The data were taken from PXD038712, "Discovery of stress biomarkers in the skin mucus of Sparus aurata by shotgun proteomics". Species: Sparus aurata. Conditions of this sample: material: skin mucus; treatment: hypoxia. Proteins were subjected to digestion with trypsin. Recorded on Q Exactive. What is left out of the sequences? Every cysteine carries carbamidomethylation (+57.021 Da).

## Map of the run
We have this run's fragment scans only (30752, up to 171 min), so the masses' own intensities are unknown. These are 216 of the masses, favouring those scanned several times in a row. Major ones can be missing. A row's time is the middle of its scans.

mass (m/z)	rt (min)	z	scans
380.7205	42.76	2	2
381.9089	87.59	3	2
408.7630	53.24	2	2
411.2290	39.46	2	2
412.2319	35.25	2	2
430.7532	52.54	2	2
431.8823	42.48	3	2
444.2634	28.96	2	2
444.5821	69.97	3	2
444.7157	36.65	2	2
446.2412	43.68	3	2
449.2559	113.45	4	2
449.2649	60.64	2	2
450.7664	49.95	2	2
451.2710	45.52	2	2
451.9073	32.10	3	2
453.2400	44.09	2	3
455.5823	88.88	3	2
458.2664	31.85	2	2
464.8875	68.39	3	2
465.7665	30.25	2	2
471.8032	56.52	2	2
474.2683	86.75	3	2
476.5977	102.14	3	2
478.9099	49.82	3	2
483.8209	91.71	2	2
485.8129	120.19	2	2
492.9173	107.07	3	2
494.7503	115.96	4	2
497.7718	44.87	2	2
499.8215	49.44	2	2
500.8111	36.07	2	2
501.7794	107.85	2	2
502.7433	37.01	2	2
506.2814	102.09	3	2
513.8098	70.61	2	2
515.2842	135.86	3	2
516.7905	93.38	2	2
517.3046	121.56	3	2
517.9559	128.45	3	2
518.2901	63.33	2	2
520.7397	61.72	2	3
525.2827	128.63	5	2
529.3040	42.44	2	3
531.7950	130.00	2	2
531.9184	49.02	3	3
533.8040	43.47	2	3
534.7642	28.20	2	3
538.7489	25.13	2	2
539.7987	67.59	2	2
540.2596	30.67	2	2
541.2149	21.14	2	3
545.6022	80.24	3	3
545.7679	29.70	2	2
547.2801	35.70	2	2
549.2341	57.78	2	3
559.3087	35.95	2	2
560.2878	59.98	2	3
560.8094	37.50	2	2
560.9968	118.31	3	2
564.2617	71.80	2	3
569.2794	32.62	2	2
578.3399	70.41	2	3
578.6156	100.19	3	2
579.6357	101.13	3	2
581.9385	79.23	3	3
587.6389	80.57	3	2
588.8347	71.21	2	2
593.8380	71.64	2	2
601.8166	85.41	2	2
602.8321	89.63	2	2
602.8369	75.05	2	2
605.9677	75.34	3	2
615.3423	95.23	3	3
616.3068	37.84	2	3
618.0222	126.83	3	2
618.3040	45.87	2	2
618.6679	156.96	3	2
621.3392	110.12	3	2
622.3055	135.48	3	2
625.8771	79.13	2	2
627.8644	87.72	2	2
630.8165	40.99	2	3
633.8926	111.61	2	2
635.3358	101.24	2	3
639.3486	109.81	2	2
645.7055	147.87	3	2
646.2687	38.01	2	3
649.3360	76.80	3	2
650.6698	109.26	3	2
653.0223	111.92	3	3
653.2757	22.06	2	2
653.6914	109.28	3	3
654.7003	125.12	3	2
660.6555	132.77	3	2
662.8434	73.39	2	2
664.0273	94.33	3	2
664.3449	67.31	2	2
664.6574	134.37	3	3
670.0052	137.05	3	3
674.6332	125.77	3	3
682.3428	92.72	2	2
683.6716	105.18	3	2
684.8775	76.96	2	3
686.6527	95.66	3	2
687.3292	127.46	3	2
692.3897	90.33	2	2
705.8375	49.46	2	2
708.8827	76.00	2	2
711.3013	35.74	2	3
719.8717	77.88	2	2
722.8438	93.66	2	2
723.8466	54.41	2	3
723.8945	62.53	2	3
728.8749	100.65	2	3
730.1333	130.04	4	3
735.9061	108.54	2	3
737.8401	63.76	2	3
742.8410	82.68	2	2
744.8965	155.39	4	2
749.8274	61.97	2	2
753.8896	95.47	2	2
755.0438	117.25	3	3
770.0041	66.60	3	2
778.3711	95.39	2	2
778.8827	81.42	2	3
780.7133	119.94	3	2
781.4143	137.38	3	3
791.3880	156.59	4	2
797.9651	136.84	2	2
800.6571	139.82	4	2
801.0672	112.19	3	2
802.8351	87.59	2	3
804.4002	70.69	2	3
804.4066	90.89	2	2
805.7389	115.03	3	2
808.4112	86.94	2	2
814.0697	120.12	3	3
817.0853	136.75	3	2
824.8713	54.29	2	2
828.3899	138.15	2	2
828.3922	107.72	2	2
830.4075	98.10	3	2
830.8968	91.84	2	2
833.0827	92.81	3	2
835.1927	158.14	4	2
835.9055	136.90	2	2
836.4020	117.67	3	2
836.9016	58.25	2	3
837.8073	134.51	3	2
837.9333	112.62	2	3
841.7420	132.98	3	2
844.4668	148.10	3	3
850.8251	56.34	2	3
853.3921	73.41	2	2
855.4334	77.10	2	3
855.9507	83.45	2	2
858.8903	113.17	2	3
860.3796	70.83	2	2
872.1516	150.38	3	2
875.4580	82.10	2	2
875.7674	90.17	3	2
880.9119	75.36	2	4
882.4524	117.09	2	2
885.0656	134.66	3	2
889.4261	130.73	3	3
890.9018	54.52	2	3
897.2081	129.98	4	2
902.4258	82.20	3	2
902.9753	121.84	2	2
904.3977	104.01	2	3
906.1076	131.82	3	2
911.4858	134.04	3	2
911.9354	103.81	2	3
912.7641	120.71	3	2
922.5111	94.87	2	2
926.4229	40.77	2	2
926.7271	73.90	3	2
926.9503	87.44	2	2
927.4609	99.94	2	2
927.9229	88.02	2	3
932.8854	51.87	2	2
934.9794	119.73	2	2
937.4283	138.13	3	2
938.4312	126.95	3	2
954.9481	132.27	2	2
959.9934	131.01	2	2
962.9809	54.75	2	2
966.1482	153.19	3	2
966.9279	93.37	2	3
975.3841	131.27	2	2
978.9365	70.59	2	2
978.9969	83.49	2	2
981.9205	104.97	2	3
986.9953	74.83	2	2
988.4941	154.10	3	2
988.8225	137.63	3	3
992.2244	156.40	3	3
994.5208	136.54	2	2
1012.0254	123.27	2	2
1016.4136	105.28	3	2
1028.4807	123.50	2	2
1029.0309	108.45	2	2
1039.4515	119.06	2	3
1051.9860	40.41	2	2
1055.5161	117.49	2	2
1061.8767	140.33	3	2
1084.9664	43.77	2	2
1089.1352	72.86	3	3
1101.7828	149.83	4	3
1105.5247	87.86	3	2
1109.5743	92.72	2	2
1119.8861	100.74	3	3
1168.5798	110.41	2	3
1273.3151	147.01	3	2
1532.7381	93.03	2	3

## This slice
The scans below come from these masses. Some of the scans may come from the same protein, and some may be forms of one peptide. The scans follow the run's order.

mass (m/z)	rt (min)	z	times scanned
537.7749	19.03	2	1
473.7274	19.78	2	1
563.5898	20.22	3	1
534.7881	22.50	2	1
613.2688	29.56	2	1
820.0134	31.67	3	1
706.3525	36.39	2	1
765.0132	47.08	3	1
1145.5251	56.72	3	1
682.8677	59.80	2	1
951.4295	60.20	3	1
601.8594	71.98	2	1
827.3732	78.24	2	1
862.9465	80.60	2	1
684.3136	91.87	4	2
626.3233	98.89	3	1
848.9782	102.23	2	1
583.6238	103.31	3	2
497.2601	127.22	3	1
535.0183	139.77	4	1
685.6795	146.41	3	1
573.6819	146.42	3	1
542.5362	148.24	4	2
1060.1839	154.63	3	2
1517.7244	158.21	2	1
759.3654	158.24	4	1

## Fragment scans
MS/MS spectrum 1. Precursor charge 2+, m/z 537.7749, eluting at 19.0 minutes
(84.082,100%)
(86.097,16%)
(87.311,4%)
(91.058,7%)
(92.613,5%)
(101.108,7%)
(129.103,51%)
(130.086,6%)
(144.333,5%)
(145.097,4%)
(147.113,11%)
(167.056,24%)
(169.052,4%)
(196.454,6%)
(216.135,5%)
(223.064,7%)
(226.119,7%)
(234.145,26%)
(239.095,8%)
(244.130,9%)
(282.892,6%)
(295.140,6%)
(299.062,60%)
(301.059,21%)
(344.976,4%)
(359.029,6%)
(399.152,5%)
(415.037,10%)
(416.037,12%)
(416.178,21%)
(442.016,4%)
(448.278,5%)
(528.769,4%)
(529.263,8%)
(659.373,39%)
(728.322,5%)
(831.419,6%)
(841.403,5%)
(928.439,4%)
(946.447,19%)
Likeliest peptide: KDGDPNTLSK
Probability: 99%
What each peak is: 147.113 (y1), 234.145 (y2), 448.278 (y4), 659.373 (y6), 831.419 (y8), 946.447 (y9), 244.130 (b2), 416.178 (b4), 728.322 (b7), 841.403 (b8), 928.439 (b9), 129.103 (y1-H2O), 130.086 (y1-NH3), 226.119 (b2-H2O), 399.152 (b4-NH3), 101.108 (a1), 216.135 (a2), 528.769 (p-H2O^2), 529.263 (p-NH3^2), 84.082 (imm K-NH3), 86.097 (imm L/I)

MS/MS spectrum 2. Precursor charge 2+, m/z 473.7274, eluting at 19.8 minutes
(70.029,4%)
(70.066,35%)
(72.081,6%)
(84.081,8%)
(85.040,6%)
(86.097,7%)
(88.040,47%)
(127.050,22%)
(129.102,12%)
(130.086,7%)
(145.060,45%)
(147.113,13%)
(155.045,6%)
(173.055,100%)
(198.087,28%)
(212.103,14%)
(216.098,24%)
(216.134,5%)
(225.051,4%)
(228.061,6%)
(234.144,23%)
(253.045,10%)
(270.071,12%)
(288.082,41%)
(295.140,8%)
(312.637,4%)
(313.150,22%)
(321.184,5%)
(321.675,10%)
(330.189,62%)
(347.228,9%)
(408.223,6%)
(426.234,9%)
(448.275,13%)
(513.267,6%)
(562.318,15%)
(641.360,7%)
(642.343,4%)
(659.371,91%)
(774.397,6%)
Relative to scan 1, this peptide measures about 128.10 Da lighter. Recurring here: scan 1's y1, y2, y4 and y6. Moved by the same mass: scan 1's b4 to 288.082 (b3 here).
Likeliest peptide: DGDPNTLSK
Probability: 99%
What each peak is: 147.113 (y1), 234.144 (y2), 347.228 (y3), 448.275 (y4), 562.318 (y5), 659.371 (y6), 330.189 (y6^2), 774.397 (y7), 173.055 (b2), 288.082 (b3), 129.102 (y1-H2O), 130.086 (y1-NH3), 216.134 (y2-H2O), 641.360 (y6-H2O), 642.343 (y6-NH3), 321.184 (y6-H2O^2), 321.675 (y6-NH3^2), 155.045 (b2-H2O), 270.071 (b3-H2O), 88.040 (a1), 145.060 (a2), 198.087 (int(NT-H2O)), 212.103 (int(PN)), 216.098 (int(NT)), 295.140 (int(PNT-H2O)), 313.150 (int(PNT)), 426.234 (int(PNTL)), 513.267 (int(PNTLS)), 70.066 (imm P), 84.081 (imm K-NH3), 86.097 (imm L/I)

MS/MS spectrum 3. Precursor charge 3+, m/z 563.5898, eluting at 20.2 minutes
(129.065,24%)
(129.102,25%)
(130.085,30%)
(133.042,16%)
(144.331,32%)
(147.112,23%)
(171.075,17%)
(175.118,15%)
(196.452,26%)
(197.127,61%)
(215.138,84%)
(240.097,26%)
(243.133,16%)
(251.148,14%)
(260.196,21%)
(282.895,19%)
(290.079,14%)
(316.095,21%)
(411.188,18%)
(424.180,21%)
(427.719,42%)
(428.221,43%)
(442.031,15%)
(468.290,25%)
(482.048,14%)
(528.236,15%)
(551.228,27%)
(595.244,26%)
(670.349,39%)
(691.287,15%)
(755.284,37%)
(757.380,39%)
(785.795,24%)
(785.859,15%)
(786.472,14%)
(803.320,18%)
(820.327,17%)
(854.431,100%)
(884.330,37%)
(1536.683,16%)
Likeliest peptide: QQTTSCEPSSDAHIK
Probability: 90%
What each peak is: 147.112 (y1), 260.196 (y2), 468.290 (y4), 670.349 (y6), 757.380 (y7), 854.431 (y8), 427.719 (y8^2), 129.102 (y1-H2O), 130.085 (y1-NH3), 240.097 (b2-NH3), 528.236 (b5-H2O), 595.244 (int(PSSDAH)), 133.042 (imm C(cam)), 428.221 (y8^2 M+1)

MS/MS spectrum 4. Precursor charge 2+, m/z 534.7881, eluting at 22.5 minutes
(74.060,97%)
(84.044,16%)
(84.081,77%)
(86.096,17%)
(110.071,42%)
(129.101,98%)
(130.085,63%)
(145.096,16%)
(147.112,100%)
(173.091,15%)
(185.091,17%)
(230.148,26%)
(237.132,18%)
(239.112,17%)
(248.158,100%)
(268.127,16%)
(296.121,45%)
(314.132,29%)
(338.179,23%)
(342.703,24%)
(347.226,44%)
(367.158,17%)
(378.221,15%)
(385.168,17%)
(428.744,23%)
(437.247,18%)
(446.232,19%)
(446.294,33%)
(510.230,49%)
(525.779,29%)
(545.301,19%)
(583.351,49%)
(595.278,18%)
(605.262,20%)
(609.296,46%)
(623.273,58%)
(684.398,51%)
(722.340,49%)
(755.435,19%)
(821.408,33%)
Likeliest peptide: [Gln->pyro-Glu]-QTTATHVVTK
Probability: 99%
What each peak is: 147.112 (y1), 248.158 (y2), 347.226 (y3), 446.294 (y4), 583.351 (y5), 684.398 (y6), 342.703 (y6^2), 755.435 (y7), 378.221 (y7^2), 428.744 (y8^2), 314.132 (b3), 385.168 (b4), 623.273 (b6), 722.340 (b7), 821.408 (b8), 129.101 (y1-H2O), 130.085 (y1-NH3), 230.148 (y2-H2O), 296.121 (b3-H2O), 367.158 (b4-H2O), 605.262 (b6-H2O), 84.044 (a1), 185.091 (a2), 595.278 (a6), 525.779 (p-H2O^2), 145.096 (int(TA-CO)), 173.091 (int(TA)), 237.132 (int(HV)), 239.112 (int(TH)), 338.179 (int(THV)), 437.247 (int(THVV)), 74.060 (imm T), 84.081 (imm K-NH3), 110.071 (imm H)

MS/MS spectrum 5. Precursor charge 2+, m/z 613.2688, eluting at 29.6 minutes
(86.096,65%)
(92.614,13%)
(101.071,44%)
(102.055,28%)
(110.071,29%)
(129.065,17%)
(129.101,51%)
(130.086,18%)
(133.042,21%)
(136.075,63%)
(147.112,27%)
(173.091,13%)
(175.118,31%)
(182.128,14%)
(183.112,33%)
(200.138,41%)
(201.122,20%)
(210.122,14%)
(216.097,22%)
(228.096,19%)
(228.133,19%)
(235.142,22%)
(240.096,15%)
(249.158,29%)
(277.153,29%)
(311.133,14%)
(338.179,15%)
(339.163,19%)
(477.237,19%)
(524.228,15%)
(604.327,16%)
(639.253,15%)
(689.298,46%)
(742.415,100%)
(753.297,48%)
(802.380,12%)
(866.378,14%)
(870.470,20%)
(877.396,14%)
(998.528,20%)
Likeliest peptide: GSTNINDAM[Oxidation]MR
Probability: 50%
Other contenders: GSTNINDAMM[Oxidation]R, probability 45%
Positional isomers that this scan does not fully resolve.
What each peak is, assuming the first: 175.118 (y1), 524.228 (y4), 639.253 (y5), 753.297 (y6), 866.378 (y7), 689.298 (y6-CH4SO), 802.380 (y7-CH4SO), 228.096 (b3-H2O), 86.096 (imm L/I)

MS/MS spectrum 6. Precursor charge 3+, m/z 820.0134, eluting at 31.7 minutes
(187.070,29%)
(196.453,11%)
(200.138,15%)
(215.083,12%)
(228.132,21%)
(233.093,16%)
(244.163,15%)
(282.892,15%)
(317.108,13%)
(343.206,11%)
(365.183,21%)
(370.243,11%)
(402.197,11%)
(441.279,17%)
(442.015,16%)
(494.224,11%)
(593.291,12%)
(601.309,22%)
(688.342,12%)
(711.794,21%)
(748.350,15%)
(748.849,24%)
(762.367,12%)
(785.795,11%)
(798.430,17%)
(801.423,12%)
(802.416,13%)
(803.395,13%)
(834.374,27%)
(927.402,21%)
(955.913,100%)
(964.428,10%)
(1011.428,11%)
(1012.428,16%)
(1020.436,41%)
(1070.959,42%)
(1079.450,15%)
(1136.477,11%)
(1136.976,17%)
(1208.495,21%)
Likeliest peptide: GEMTEGGEGDENQGGPDQGNRPAR
Probability: 90%
What each peak is: 343.206 (y3), 798.430 (y7), 748.350 (y14^2), 834.374 (y16^2), 927.402 (y18^2), 955.913 (y19^2), 1020.436 (y20^2), 1070.959 (y21^2), 1136.477 (y22^2), 187.070 (b2), 1011.428 (y20-H2O^2), 215.083 (int(MT-H2O)), 233.093 (int(MT)), 748.849 (y14^2 M+1), 1136.976 (y22^2 M+1)
Probably co-isolated: SDNIEDSDDSSAAGVR/2 at m/z 819.35, with 317.108 (b3), 762.367 (y8), 964.428 (y10), 1079.450 (y11), 1208.495 (y12)

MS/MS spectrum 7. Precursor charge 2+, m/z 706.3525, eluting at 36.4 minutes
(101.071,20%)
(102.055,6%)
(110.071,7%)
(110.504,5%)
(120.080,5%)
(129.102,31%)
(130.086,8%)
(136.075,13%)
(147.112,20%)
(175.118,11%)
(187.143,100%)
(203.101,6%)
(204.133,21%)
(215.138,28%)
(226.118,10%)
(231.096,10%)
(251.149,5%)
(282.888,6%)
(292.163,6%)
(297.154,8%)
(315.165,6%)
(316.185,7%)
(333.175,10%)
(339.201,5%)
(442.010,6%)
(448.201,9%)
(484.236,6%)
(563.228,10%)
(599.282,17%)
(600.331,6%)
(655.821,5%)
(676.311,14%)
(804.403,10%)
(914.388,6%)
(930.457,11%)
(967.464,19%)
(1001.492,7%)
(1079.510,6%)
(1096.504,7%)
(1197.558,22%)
Likeliest peptide: TITEYKIDDEGK
Probability: 99%
What each peak is: 147.112 (y1), 204.133 (y2), 333.175 (y3), 448.201 (y4), 563.228 (y5), 676.311 (y6), 804.403 (y7), 967.464 (y8), 484.236 (y8^2), 1096.504 (y9), 1197.558 (y10), 599.282 (y10^2), 655.821 (y11^2), 215.138 (b2), 316.185 (b3), 1079.510 (b9), 129.102 (y1-H2O), 130.086 (y1-NH3), 315.165 (y3-H2O), 187.143 (a2), 203.101 (int(TE-CO)), 231.096 (int(TE)), 292.163 (int(YK)), 102.055 (imm E), 136.075 (imm Y)

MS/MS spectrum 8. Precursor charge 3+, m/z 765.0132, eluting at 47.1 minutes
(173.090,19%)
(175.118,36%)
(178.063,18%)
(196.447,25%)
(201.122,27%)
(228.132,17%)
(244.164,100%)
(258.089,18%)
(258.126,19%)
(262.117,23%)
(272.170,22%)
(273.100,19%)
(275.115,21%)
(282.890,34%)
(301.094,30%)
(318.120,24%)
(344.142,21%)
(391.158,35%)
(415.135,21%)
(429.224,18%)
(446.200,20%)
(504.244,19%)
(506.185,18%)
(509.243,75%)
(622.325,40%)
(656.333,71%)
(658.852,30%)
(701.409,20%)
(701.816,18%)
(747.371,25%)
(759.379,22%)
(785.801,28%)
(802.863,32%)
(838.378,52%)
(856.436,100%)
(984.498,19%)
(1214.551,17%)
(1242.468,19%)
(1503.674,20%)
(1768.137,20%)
Likeliest peptide: CRN[Deamidated]SVATTTSDDQPHIGNYR
Probability: 90%
What each peak is: 175.118 (y1), 509.243 (y4), 622.325 (y5), 759.379 (y6), 856.436 (y7), 984.498 (y8), 1214.551 (y10), 701.816 (y12^2), 1503.674 (y13), 802.863 (y14^2), 838.378 (y15^2), 446.200 (b8^2), 415.135 (b3-NH3)

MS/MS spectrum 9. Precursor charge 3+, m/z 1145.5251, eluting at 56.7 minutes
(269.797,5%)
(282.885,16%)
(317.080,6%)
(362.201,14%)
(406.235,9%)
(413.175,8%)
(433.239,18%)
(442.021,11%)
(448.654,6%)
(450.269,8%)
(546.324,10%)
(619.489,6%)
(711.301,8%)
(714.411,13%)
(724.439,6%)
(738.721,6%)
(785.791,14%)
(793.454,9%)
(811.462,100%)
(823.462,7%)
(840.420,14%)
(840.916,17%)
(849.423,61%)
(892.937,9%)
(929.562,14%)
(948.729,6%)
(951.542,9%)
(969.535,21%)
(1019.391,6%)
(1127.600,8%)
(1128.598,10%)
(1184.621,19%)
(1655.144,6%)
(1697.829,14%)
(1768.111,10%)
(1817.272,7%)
Likeliest peptide: TSGGVLSSSSNNDENNSSPGSGNTGGTGTPPAIASQK
Probability: 90%
What each peak is: 362.201 (y3), 433.239 (y4), 546.324 (y5), 714.411 (y7), 811.462 (y8), 406.235 (y8^2), 969.535 (y10), 1127.600 (y12), 1184.621 (y13), 1697.829 (y19), 849.423 (y19^2), 892.937 (y20^2), 793.454 (y8-H2O), 840.420 (y19-H2O^2), 840.916 (y19-NH3^2), 413.175 (int(PGSGN)), 450.269 (int(PPAIA)), 1128.598 (y12 M+1)

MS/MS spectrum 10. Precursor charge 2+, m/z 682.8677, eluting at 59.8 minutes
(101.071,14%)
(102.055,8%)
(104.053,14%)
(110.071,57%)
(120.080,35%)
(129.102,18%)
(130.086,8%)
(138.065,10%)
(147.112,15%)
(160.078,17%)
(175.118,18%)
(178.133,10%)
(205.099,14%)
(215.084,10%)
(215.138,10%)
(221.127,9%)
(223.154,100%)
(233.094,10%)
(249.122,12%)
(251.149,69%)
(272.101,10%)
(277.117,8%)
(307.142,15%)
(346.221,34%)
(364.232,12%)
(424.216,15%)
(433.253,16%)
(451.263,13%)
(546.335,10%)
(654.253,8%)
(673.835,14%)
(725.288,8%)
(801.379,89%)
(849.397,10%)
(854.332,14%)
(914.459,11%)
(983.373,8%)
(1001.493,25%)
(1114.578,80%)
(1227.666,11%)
Likeliest peptide: HILSLPGGTEANR
Probability: 99%
What each peak is: 175.118 (y1), 801.379 (y8), 914.459 (y9), 1001.493 (y10), 1114.578 (y11), 1227.666 (y12), 251.149 (b2), 364.232 (b3), 451.263 (b4), 346.221 (b3-H2O), 433.253 (b4-H2O), 546.335 (b5-H2O), 223.154 (a2), 102.055 (imm E), 110.071 (imm H)
Probably co-isolated: MTFEEASMECK/2 at m/z 681.77, with 147.112 (y1), 233.094 (b2), 307.142 (y2), 654.253 (y5), 725.288 (y6), 854.332 (y7), 983.373 (y8)

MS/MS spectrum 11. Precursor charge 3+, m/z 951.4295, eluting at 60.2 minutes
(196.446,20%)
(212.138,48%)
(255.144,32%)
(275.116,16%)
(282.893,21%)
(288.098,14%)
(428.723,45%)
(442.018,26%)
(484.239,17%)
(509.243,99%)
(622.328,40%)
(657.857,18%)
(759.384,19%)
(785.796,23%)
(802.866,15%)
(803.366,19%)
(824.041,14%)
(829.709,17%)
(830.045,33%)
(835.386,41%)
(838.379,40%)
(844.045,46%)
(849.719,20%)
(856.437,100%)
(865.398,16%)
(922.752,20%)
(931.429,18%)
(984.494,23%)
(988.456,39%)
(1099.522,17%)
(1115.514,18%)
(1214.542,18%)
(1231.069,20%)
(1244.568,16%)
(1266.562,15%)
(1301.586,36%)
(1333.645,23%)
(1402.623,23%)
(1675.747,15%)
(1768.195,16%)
Likeliest peptide: SSMPRCRN[Deamidated]SVATTTSDDQPHIGNYR with an M+1 precursor
Probability: 85%
Other contenders: SSMPRCRNSVATTTSDDQPHIGNYR with an M+2 precursor, probability 5%
The 1 Da shift has two readings: isotope or deamidation.
What each peak is, assuming the first: 509.243 (y4), 622.328 (y5), 759.384 (y6), 856.437 (y7), 428.723 (y7^2), 984.494 (y8), 1099.522 (y9), 1214.542 (y10), 1301.586 (y11), 1402.623 (y12), 802.866 (y14^2), 1675.747 (y15), 838.379 (y15^2), 931.429 (y17^2), 484.239 (y8-NH3^2), 288.098 (b3-H2O), 803.366 (y14^2 M+1)

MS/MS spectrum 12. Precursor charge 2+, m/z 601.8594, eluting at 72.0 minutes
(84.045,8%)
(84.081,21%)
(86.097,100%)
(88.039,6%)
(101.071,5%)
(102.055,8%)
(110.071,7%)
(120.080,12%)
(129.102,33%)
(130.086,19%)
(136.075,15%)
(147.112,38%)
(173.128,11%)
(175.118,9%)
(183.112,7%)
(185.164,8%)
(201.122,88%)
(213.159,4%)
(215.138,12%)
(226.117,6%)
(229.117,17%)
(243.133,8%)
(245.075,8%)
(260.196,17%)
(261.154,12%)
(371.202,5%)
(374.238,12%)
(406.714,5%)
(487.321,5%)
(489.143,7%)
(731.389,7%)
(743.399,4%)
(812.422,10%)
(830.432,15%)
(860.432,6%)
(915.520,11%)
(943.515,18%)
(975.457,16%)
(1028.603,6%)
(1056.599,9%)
Likeliest peptide: RVDLSTASLLK
Probability: 99%
What each peak is: 147.112 (y1), 260.196 (y2), 371.202 (b3), 743.399 (b7), 830.432 (b8), 943.515 (b9), 1056.599 (b10), 129.102 (y1-H2O), 130.086 (y1-NH3), 812.422 (b8-H2O), 406.714 (b8-H2O^2), 915.520 (a9), 1028.603 (a10), 84.081 (imm K-NH3), 86.097 (imm L/I), 88.039 (imm D)

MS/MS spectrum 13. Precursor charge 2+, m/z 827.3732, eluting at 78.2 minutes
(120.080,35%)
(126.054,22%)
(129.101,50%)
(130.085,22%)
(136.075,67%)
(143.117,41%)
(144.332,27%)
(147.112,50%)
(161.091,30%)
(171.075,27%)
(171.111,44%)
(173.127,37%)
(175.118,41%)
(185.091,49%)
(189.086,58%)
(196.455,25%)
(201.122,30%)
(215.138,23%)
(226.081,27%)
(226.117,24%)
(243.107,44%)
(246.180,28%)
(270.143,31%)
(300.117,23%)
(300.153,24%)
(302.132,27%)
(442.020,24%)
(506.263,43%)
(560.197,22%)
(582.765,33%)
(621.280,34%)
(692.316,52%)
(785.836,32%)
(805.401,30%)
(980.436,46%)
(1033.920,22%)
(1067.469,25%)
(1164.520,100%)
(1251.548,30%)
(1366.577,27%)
Likeliest peptide: TSVDSPSDMEVMEVK
Probability: 99%
What each peak is: 147.112 (y1), 246.180 (y2), 506.263 (y4), 980.436 (y8), 1067.469 (y9), 1164.520 (y10), 582.765 (y10^2), 1251.548 (y11), 1366.577 (y12), 189.086 (b2), 129.101 (y1-H2O), 130.085 (y1-NH3), 171.075 (b2-H2O), 270.143 (b3-H2O), 161.091 (a2), 300.117 (int(DSP)), 302.132 (int(SVD)), 560.197 (int(PSDME))

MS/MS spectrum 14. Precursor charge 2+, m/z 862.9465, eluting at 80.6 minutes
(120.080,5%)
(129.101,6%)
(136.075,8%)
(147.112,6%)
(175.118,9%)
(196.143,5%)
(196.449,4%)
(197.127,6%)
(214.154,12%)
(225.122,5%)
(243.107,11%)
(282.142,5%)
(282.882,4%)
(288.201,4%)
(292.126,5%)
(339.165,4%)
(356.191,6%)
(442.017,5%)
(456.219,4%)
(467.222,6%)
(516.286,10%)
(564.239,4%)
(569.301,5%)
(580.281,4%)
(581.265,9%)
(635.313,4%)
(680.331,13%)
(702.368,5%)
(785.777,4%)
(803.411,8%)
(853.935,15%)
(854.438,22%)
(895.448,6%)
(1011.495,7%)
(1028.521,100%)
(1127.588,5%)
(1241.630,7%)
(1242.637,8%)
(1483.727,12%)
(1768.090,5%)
Likeliest peptide: QLGGQNVPQTWGGINR
Probability: 99%
What each peak is: 175.118 (y1), 516.286 (y5), 702.368 (y6), 803.411 (y7), 1028.521 (y9), 1127.588 (y10), 1241.630 (y11), 1483.727 (y14), 356.191 (b4), 1011.495 (y9-NH3), 225.122 (b2-NH3), 282.142 (b3-NH3), 339.165 (b4-NH3), 467.222 (b5-NH3), 580.281 (b6-H2O), 581.265 (b6-NH3), 680.331 (b7-NH3), 214.154 (a2), 853.935 (p-H2O^2), 197.127 (int(VP)), 243.107 (int(QN)), 854.438 (p-H2O^2 M+1), 1242.637 (y11 M+1)

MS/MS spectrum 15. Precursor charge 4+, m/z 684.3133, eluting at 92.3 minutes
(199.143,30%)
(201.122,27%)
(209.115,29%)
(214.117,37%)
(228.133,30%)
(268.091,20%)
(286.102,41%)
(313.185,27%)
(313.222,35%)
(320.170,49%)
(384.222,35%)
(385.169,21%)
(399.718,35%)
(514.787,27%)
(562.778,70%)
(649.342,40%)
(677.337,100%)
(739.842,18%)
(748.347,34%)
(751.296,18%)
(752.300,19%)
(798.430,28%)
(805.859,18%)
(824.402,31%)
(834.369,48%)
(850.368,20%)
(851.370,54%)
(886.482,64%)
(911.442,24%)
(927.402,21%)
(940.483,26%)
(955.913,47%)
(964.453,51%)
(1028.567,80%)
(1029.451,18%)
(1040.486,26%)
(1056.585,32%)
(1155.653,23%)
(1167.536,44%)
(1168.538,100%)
Likeliest peptide: RYPPYFGGEGDENQGGPDQGNRPAR
Probability: 90%
What each peak is: 798.430 (y7), 399.718 (y7^2), 562.778 (y11^2), 748.347 (y14^2), 805.859 (y15^2), 927.402 (y18^2), 955.913 (y19^2), 1029.451 (y20^2), 320.170 (b2), 209.115 (b3^2), 677.337 (b5), 824.402 (b6), 739.842 (y14-NH3^2), 649.342 (a5)

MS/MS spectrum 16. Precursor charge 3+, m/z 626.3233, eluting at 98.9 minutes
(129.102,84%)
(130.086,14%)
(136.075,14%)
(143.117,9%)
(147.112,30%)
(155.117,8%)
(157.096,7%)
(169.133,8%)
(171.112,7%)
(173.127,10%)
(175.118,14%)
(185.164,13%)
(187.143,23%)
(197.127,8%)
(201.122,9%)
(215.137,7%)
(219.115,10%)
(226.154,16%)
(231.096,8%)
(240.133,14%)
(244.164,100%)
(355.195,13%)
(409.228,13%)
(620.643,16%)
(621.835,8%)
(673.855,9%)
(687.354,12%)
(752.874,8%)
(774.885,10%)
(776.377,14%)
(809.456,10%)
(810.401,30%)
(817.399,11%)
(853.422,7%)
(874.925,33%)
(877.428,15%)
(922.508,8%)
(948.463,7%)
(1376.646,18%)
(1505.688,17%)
Likeliest peptide: KEASDLLRSELMMEPK
Probability: 99%
What each peak is: 147.112 (y1), 244.164 (y2), 673.855 (y11^2), 774.885 (y13^2), 810.401 (y14^2), 874.925 (y15^2), 621.835 (b11^2), 687.354 (b12^2), 752.874 (b13^2), 817.399 (b14^2), 129.102 (y1-H2O), 130.086 (y1-NH3), 226.154 (y2-H2O), 355.195 (y3-H2O), 240.133 (b2-H2O), 620.643 (p-NH3^3)
Probably co-isolated: TPSSPVSCLATGFYPHR/3 at m/z 626.31, with 175.118 (y1), 409.228 (y3), 776.377 (y6), 877.428 (y7), 948.463 (y8)

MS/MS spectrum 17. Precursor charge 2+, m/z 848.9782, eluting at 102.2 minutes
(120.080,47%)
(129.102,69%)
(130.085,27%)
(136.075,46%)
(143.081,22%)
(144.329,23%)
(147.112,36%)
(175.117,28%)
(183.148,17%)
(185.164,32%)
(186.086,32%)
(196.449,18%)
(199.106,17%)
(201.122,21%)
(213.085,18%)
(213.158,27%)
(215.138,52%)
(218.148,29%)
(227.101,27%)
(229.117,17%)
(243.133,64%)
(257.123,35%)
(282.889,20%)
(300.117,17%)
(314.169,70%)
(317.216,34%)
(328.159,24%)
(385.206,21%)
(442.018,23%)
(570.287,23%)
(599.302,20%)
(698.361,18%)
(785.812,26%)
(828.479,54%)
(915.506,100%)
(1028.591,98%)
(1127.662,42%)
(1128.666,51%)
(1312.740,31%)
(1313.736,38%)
Likeliest peptide: LEAAGQVISPDSLVVAK
Probability: 99%
What each peak is: 147.112 (y1), 218.148 (y2), 317.216 (y3), 828.479 (y8), 915.506 (y9), 1028.591 (y10), 1127.662 (y11), 1312.740 (y13), 243.133 (b2), 314.169 (b3), 385.206 (b4), 570.287 (b6), 129.102 (y1-H2O), 130.085 (y1-NH3), 201.122 (y2-NH3), 215.138 (a2), 143.081 (int(AA)), 185.164 (int(VI-CO)), 186.086 (int(GQ)), 213.085 (int(PD)), 213.158 (int(VI)), 257.123 (int(AGQ)), 300.117 (int(SPD)), 328.159 (int(AAGQ)), 1128.666 (y11 M+1), 1313.736 (y13 M+1)

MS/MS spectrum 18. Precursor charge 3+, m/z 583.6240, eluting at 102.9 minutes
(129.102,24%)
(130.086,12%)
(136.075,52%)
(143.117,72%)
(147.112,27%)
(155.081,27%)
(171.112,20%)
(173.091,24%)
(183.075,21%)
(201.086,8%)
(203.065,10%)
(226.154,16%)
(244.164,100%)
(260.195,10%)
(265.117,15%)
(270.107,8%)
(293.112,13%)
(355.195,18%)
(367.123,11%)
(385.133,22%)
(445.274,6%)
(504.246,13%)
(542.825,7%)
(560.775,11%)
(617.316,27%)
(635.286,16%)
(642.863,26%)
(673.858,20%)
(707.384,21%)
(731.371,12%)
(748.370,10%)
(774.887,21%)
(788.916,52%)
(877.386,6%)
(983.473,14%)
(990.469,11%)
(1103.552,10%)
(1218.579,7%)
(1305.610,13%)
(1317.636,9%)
Against scan 16, the neutral mass is about 128.10 Da lighter. The peaks in common include scan 16's y1, y2, y11^2 and y13^2.
Likeliest peptide: EASDLLRSELMMEPK
Probability: 99%
What each peak is: 147.112 (y1), 244.164 (y2), 504.246 (y4), 635.286 (y5), 748.370 (y6), 560.775 (y9^2), 617.316 (y10^2), 673.858 (y11^2), 731.371 (y12^2), 774.887 (y13^2), 201.086 (b2), 129.102 (y1-H2O), 130.086 (y1-NH3), 226.154 (y2-H2O), 355.195 (y3-H2O), 183.075 (b2-H2O), 270.107 (b3-H2O), 385.133 (b4-H2O), 983.473 (b9-H2O), 173.091 (a2), 203.065 (int(SD))

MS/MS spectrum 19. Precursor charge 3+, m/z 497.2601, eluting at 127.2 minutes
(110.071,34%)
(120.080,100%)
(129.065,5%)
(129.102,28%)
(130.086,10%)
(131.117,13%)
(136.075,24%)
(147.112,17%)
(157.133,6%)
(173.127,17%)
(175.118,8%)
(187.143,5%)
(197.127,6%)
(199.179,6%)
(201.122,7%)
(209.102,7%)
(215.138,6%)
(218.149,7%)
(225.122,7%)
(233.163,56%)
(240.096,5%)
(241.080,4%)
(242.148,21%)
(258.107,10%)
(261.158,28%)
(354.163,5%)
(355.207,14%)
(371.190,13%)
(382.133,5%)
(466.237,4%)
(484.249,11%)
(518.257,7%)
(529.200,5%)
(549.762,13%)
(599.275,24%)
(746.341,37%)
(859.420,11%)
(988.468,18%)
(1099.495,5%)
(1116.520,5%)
Likeliest peptide: IFLQEIFDEHAK
Probability: 99%
What each peak is: 147.112 (y1), 218.149 (y2), 355.207 (y3), 484.249 (y4), 599.275 (y5), 746.341 (y6), 859.420 (y7), 988.468 (y8), 1116.520 (y9), 261.158 (b2), 129.102 (y1-H2O), 130.086 (y1-NH3), 201.122 (y2-NH3), 466.237 (y4-H2O), 1099.495 (y9-NH3), 549.762 (y9-H2O^2), 233.163 (a2), 209.102 (int(HA)), 240.096 (int(QE-H2O)), 242.148 (int(LQ)), 258.107 (int(QE)), 371.190 (int(LQE)), 382.133 (int(DEH)), 518.257 (int(FLQE)), 529.200 (int(FDEH)), 110.071 (imm H), 120.080 (imm F)

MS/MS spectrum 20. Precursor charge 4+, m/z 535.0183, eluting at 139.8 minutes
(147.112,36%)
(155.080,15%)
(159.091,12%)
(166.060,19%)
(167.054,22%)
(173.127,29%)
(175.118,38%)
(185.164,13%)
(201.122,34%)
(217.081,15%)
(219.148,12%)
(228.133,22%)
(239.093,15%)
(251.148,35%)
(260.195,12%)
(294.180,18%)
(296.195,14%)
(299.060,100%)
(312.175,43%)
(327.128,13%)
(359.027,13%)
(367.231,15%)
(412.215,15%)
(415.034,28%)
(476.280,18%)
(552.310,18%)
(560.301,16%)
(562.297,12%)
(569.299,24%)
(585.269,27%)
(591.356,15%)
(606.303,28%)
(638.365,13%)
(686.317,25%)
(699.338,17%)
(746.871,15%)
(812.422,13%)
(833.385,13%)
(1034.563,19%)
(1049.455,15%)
Likeliest peptide: ISPSKFESVLSEFTSADHR
Probability: 90%
What each peak is: 175.118 (y1), 312.175 (y2), 585.269 (y5), 686.317 (y6), 833.385 (y7), 1049.455 (y9), 201.122 (b2), 173.127 (a2)

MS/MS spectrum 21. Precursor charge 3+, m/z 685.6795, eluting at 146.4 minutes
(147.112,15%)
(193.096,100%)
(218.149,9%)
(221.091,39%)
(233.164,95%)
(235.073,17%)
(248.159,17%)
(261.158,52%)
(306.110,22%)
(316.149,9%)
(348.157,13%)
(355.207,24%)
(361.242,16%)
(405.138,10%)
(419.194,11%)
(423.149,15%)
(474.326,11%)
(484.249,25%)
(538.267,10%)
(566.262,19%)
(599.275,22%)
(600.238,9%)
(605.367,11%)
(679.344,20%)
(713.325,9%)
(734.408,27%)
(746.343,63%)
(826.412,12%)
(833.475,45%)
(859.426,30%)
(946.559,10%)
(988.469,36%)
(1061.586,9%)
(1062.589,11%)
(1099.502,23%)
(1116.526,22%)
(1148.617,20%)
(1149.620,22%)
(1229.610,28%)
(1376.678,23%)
Relative to scan 19, the neutral mass is about 565.26 Da heavier. The peaks in common include scan 19's y2, y3, y4, y5, y6, y7, y8 and y9.
Likeliest peptide: LFASM[Oxidation]IFLQEIFDEHAK
Probability: 99%
What each peak is: 147.112 (y1), 218.149 (y2), 355.207 (y3), 484.249 (y4), 599.275 (y5), 746.343 (y6), 859.426 (y7), 988.469 (y8), 1116.526 (y9), 1229.610 (y10), 1376.678 (y11), 261.158 (b2), 566.262 (b5), 679.344 (b6), 826.412 (b7), 1099.502 (y9-NH3), 233.164 (a2), 538.267 (a5), 235.073 (int(SM[Oxidation])), 306.110 (int(ASM[Oxidation])), 348.157 (int(SM[Oxidation]I)), 419.194 (int(ASM[Oxidation]I))

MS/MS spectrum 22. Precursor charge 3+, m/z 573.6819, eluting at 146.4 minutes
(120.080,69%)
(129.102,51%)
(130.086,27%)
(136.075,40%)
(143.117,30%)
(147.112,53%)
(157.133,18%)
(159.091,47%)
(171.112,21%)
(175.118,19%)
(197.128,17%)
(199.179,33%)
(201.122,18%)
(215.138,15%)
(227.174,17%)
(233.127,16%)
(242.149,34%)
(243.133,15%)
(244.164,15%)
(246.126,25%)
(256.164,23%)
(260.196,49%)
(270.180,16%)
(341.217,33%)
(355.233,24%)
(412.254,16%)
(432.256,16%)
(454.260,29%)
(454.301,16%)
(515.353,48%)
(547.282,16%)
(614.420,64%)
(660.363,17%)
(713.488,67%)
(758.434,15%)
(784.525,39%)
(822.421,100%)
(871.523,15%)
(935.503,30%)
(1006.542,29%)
Likeliest peptide: LLWHGTNIAVVAAILK
Probability: 99%
What each peak is: 147.112 (y1), 260.196 (y2), 515.353 (y5), 614.420 (y6), 713.488 (y7), 784.525 (y8), 227.174 (b2), 822.421 (b7), 935.503 (b8), 1006.542 (b9), 129.102 (y1-H2O), 130.086 (y1-NH3), 199.179 (a2), 143.117 (int(AV-CO)), 171.112 (int(AV)), 242.149 (int(VAA)), 256.164 (int(AAI)), 270.180 (int(AVV)), 341.217 (int(AVVA)), 355.233 (int(VAAI)), 159.091 (imm W)

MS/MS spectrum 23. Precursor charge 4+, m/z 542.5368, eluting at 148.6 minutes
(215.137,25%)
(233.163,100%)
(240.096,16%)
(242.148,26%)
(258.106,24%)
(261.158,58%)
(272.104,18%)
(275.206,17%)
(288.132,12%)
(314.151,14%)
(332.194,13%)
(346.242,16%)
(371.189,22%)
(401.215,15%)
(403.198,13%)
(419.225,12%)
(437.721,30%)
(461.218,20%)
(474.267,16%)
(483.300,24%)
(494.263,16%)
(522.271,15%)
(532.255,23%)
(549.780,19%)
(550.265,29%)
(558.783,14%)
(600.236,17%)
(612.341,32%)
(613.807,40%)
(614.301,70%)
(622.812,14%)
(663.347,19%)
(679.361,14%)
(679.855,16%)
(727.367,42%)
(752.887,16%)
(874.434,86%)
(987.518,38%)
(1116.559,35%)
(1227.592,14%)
Likeliest peptide: LFASMIFLQEIFDEHAKK
Probability: 99%
What each peak is: 275.206 (y2), 346.242 (y3), 483.300 (y4), 612.341 (y5), 727.367 (y6), 874.434 (y7), 437.721 (y7^2), 987.518 (y8), 494.263 (y8^2), 1116.559 (y9), 558.783 (y9^2), 622.812 (y10^2), 752.887 (y12^2), 261.158 (b2), 332.194 (b3), 419.225 (b4), 550.265 (b5), 663.347 (b6), 549.780 (y9-H2O^2), 1227.592 (y10-NH3), 613.807 (y10-H2O^2), 614.301 (y10-NH3^2), 401.215 (b4-H2O), 532.255 (b5-H2O), 233.163 (a2), 522.271 (a5), 240.096 (int(QE-H2O)), 242.148 (int(LQ)), 258.106 (int(QE)), 371.189 (int(LQE)), 403.198 (int(ASMI))

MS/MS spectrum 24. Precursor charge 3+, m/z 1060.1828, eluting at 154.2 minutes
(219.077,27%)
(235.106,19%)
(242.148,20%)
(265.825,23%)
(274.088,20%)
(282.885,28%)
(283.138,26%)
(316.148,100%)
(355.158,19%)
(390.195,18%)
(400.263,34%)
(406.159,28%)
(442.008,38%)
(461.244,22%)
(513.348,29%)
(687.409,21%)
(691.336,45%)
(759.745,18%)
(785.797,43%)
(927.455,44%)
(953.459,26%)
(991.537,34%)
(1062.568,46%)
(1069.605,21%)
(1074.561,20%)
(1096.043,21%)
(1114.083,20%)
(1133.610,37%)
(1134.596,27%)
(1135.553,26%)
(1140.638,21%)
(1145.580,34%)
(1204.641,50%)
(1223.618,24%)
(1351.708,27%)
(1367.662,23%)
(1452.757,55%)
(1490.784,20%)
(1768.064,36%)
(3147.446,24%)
Likeliest peptide: SLDMDGNGVVSFEEFVTFAAAMTM[Oxidation]VLPRK
Probability: 70%
Other contenders: SLDMDGNGVVSFEEFVTFAAAM[Oxidation]TMVLPRK, probability 20%
Positional isomers that this scan does not fully resolve.
What each peak is, assuming the first: 400.263 (y3), 513.348 (y4), 991.537 (y8), 1062.568 (y9), 1133.610 (y10), 1204.641 (y11), 1351.708 (y12), 1452.757 (y13), 1096.043 (y19^2), 1145.580 (y20^2), 1223.618 (y22^2), 316.148 (b3), 1069.605 (y10-CH4SO), 235.106 (int(SF)), 406.159 (int(FEE))

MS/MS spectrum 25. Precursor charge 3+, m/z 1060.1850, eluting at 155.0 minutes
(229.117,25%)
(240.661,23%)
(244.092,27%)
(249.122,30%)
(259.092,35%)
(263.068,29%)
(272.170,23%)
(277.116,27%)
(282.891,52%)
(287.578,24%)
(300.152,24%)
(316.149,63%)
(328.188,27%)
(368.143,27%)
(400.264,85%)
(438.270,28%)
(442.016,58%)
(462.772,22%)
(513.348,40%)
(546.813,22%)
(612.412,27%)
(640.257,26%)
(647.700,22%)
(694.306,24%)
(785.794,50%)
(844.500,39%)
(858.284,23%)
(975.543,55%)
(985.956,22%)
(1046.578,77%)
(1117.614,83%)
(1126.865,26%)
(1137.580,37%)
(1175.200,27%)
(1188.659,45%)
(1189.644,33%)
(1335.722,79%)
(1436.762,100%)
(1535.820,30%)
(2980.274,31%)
Likeliest peptide: SLDM[Oxidation]DGNGVVSFEEFVTFAAAMTMVLPRK
Probability: 90%
What each peak is: 400.264 (y3), 513.348 (y4), 612.412 (y5), 844.500 (y7), 975.543 (y8), 1046.578 (y9), 1117.614 (y10), 1188.659 (y11), 1335.722 (y12), 1436.762 (y13), 1137.580 (y20^2), 316.149 (b3), 229.117 (int(LD)), 249.122 (int(TF)), 259.092 (int(EE)), 263.068 (int(DM[Oxidation])), 277.116 (int(FE))

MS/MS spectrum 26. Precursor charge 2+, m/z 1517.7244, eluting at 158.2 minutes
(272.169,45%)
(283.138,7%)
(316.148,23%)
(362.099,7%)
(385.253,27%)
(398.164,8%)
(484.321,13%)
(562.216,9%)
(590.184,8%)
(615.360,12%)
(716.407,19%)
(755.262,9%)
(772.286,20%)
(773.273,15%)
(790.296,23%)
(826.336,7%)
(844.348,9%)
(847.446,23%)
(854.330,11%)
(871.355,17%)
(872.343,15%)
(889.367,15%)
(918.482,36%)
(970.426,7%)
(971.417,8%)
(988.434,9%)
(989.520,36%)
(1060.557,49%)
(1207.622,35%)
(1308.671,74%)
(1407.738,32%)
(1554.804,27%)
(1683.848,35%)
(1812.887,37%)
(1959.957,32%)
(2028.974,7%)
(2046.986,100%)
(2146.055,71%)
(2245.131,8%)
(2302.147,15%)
Likeliest peptide: SLDMDGNGVVSFEEFVTFAAAMTMVLPR
Probability: 99%
What each peak is: 272.169 (y2), 385.253 (y3), 484.321 (y4), 615.360 (y5), 716.407 (y6), 847.446 (y7), 918.482 (y8), 989.520 (y9), 1060.557 (y10), 1207.622 (y11), 1308.671 (y12), 1407.738 (y13), 1554.804 (y14), 1683.848 (y15), 1812.887 (y16), 1959.957 (y17), 2046.986 (y18), 2146.055 (y19), 2245.131 (y20), 2302.147 (y21), 316.148 (b3), 562.216 (b5), 790.296 (b8), 889.367 (b9), 988.434 (b10), 2028.974 (y18-H2O), 772.286 (b8-H2O), 773.273 (b8-NH3), 871.355 (b9-H2O), 872.343 (b9-NH3), 970.426 (b10-H2O), 362.099 (int(DMD))

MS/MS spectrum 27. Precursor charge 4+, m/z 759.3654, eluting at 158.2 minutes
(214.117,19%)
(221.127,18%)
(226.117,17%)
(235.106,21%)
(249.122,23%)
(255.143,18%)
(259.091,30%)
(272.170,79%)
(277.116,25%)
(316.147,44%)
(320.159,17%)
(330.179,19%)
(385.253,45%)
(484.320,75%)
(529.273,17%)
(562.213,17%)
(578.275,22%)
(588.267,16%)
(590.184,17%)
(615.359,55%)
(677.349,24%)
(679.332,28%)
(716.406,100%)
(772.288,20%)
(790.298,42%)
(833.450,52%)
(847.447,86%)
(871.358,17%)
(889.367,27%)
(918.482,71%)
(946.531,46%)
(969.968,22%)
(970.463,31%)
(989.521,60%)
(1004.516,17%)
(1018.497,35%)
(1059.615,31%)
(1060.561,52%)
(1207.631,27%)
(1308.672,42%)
The same neutral mass as scan 26, in a different charge state and at about the same time. Shared peaks include that scan's y5, y6, y7, y8, y9, y10, y11 and y12.
Likeliest peptide: SLDMDGNGVVSFEEFVTFAAAMTMVLPR
Probability: 99%
What each peak is: 272.170 (y2), 385.253 (y3), 484.320 (y4), 615.359 (y5), 716.406 (y6), 847.447 (y7), 918.482 (y8), 989.521 (y9), 1060.561 (y10), 1207.631 (y11), 1308.672 (y12), 316.147 (b3), 562.213 (b5), 790.298 (b8), 889.367 (b9), 255.143 (y2-NH3), 772.288 (b8-H2O), 871.358 (b9-H2O), 214.117 (int(AAA)), 221.127 (int(TF-CO)), 235.106 (int(SF)), 249.122 (int(TF)), 259.091 (int(EE)), 277.116 (int(FE)), 320.159 (int(TFA))

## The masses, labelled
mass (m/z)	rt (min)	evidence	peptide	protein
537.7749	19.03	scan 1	KDGDPNTLSK	EF-hand domain-containing protein (A0A671W847)
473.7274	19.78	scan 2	DGDPNTLSK	EF-hand domain-containing protein (A0A671W847)
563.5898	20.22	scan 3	QQTTSCEPSSDAHIK	PIK3R1
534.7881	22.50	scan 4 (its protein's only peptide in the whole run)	[Gln->pyro-Glu]-QTTATHVVTK	B30.2/SPRY domain-containing protein (A0A671WVN1) (rests on one peptide)
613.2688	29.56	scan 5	GSTNINDAM[Oxidation]MR (site uncertain)	ITIH3
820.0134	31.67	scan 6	GEMTEGGEGDENQGGPDQGNRPAR	a variant or close relative of YBX1
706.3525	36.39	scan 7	TITEYKIDDEGK	EIF3G
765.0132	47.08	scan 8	CRN[Deamidated]SVATTTSDDQPHIGNYR	MARK2
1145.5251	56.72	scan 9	TSGGVLSSSSNNDENNSSPGSGNTGGTGTPPAIASQK	MARK2
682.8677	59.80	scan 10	HILSLPGGTEANR	G6PD
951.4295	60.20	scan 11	SSMPRCRN[Deamidated]SVATTTSDDQPHIGNYR with an M+1 precursor	MARK2
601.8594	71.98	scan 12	RVDLSTASLLK	ACOT9
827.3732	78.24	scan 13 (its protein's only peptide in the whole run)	TSVDSPSDMEVMEVK	FN1 (rests on one peptide)
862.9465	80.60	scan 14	QLGGQNVPQTWGGINR	Transferrin receptor protein 1 (A0A671UJZ8)
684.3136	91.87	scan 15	RYPPYFGGEGDENQGGPDQGNRPAR	YBX1
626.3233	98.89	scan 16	KEASDLLRSELMMEPK	EF-hand domain-containing protein (A0A671W847)
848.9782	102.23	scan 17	LEAAGQVISPDSLVVAK	PARP12
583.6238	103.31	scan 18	EASDLLRSELMMEPK	EF-hand domain-containing protein (A0A671W847)
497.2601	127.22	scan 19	IFLQEIFDEHAK	EF-hand domain-containing protein (A0A671W847)
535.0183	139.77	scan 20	ISPSKFESVLSEFTSADHR	Transferrin receptor protein 1 (A0A671UJZ8)
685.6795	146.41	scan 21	LFASM[Oxidation]IFLQEIFDEHAK	EF-hand domain-containing protein (A0A671W847)
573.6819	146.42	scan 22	LLWHGTNIAVVAAILK	PARP3
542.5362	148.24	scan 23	LFASMIFLQEIFDEHAKK	EF-hand domain-containing protein (A0A671W847)
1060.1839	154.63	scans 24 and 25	SLDM[Oxidation]DGNGVVSFEEFVTFAAAMTMVLPRK	EF-hand domain-containing protein (A0A671W847)
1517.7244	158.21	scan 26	SLDMDGNGVVSFEEFVTFAAAMTMVLPR	EF-hand domain-containing protein (A0A671W847)
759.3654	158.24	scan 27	SLDMDGNGVVSFEEFVTFAAAMTMVLPR	EF-hand domain-containing protein (A0A671W847)

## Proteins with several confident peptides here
- Scans 1, 2, 16, 18, 19, 21, 23, 24, 25, 26 and 27: 9 peptides of EF-hand domain-containing protein (A0A671W847). These scans cover residues 4-46 and 56-84 of its 88 residues.
- Scans 6 and 15: 2 peptides of Y box binding protein 1 (YBX1, A0A671TKV3) or of its close relatives.
- Scans 8, 9 and 11: 3 peptides of MAP/microtubule affinity-regulating kinase 3 (MARK2, A0A671TNB3). These scans cover residues 25-49 and 651-687 of its 790 residues.
- Scans 14 and 20: 2 peptides of Transferrin receptor protein 1 (LOC115573414, A0A671UJZ8). These scans cover residues 142-160 and 347-362 of its 773 residues.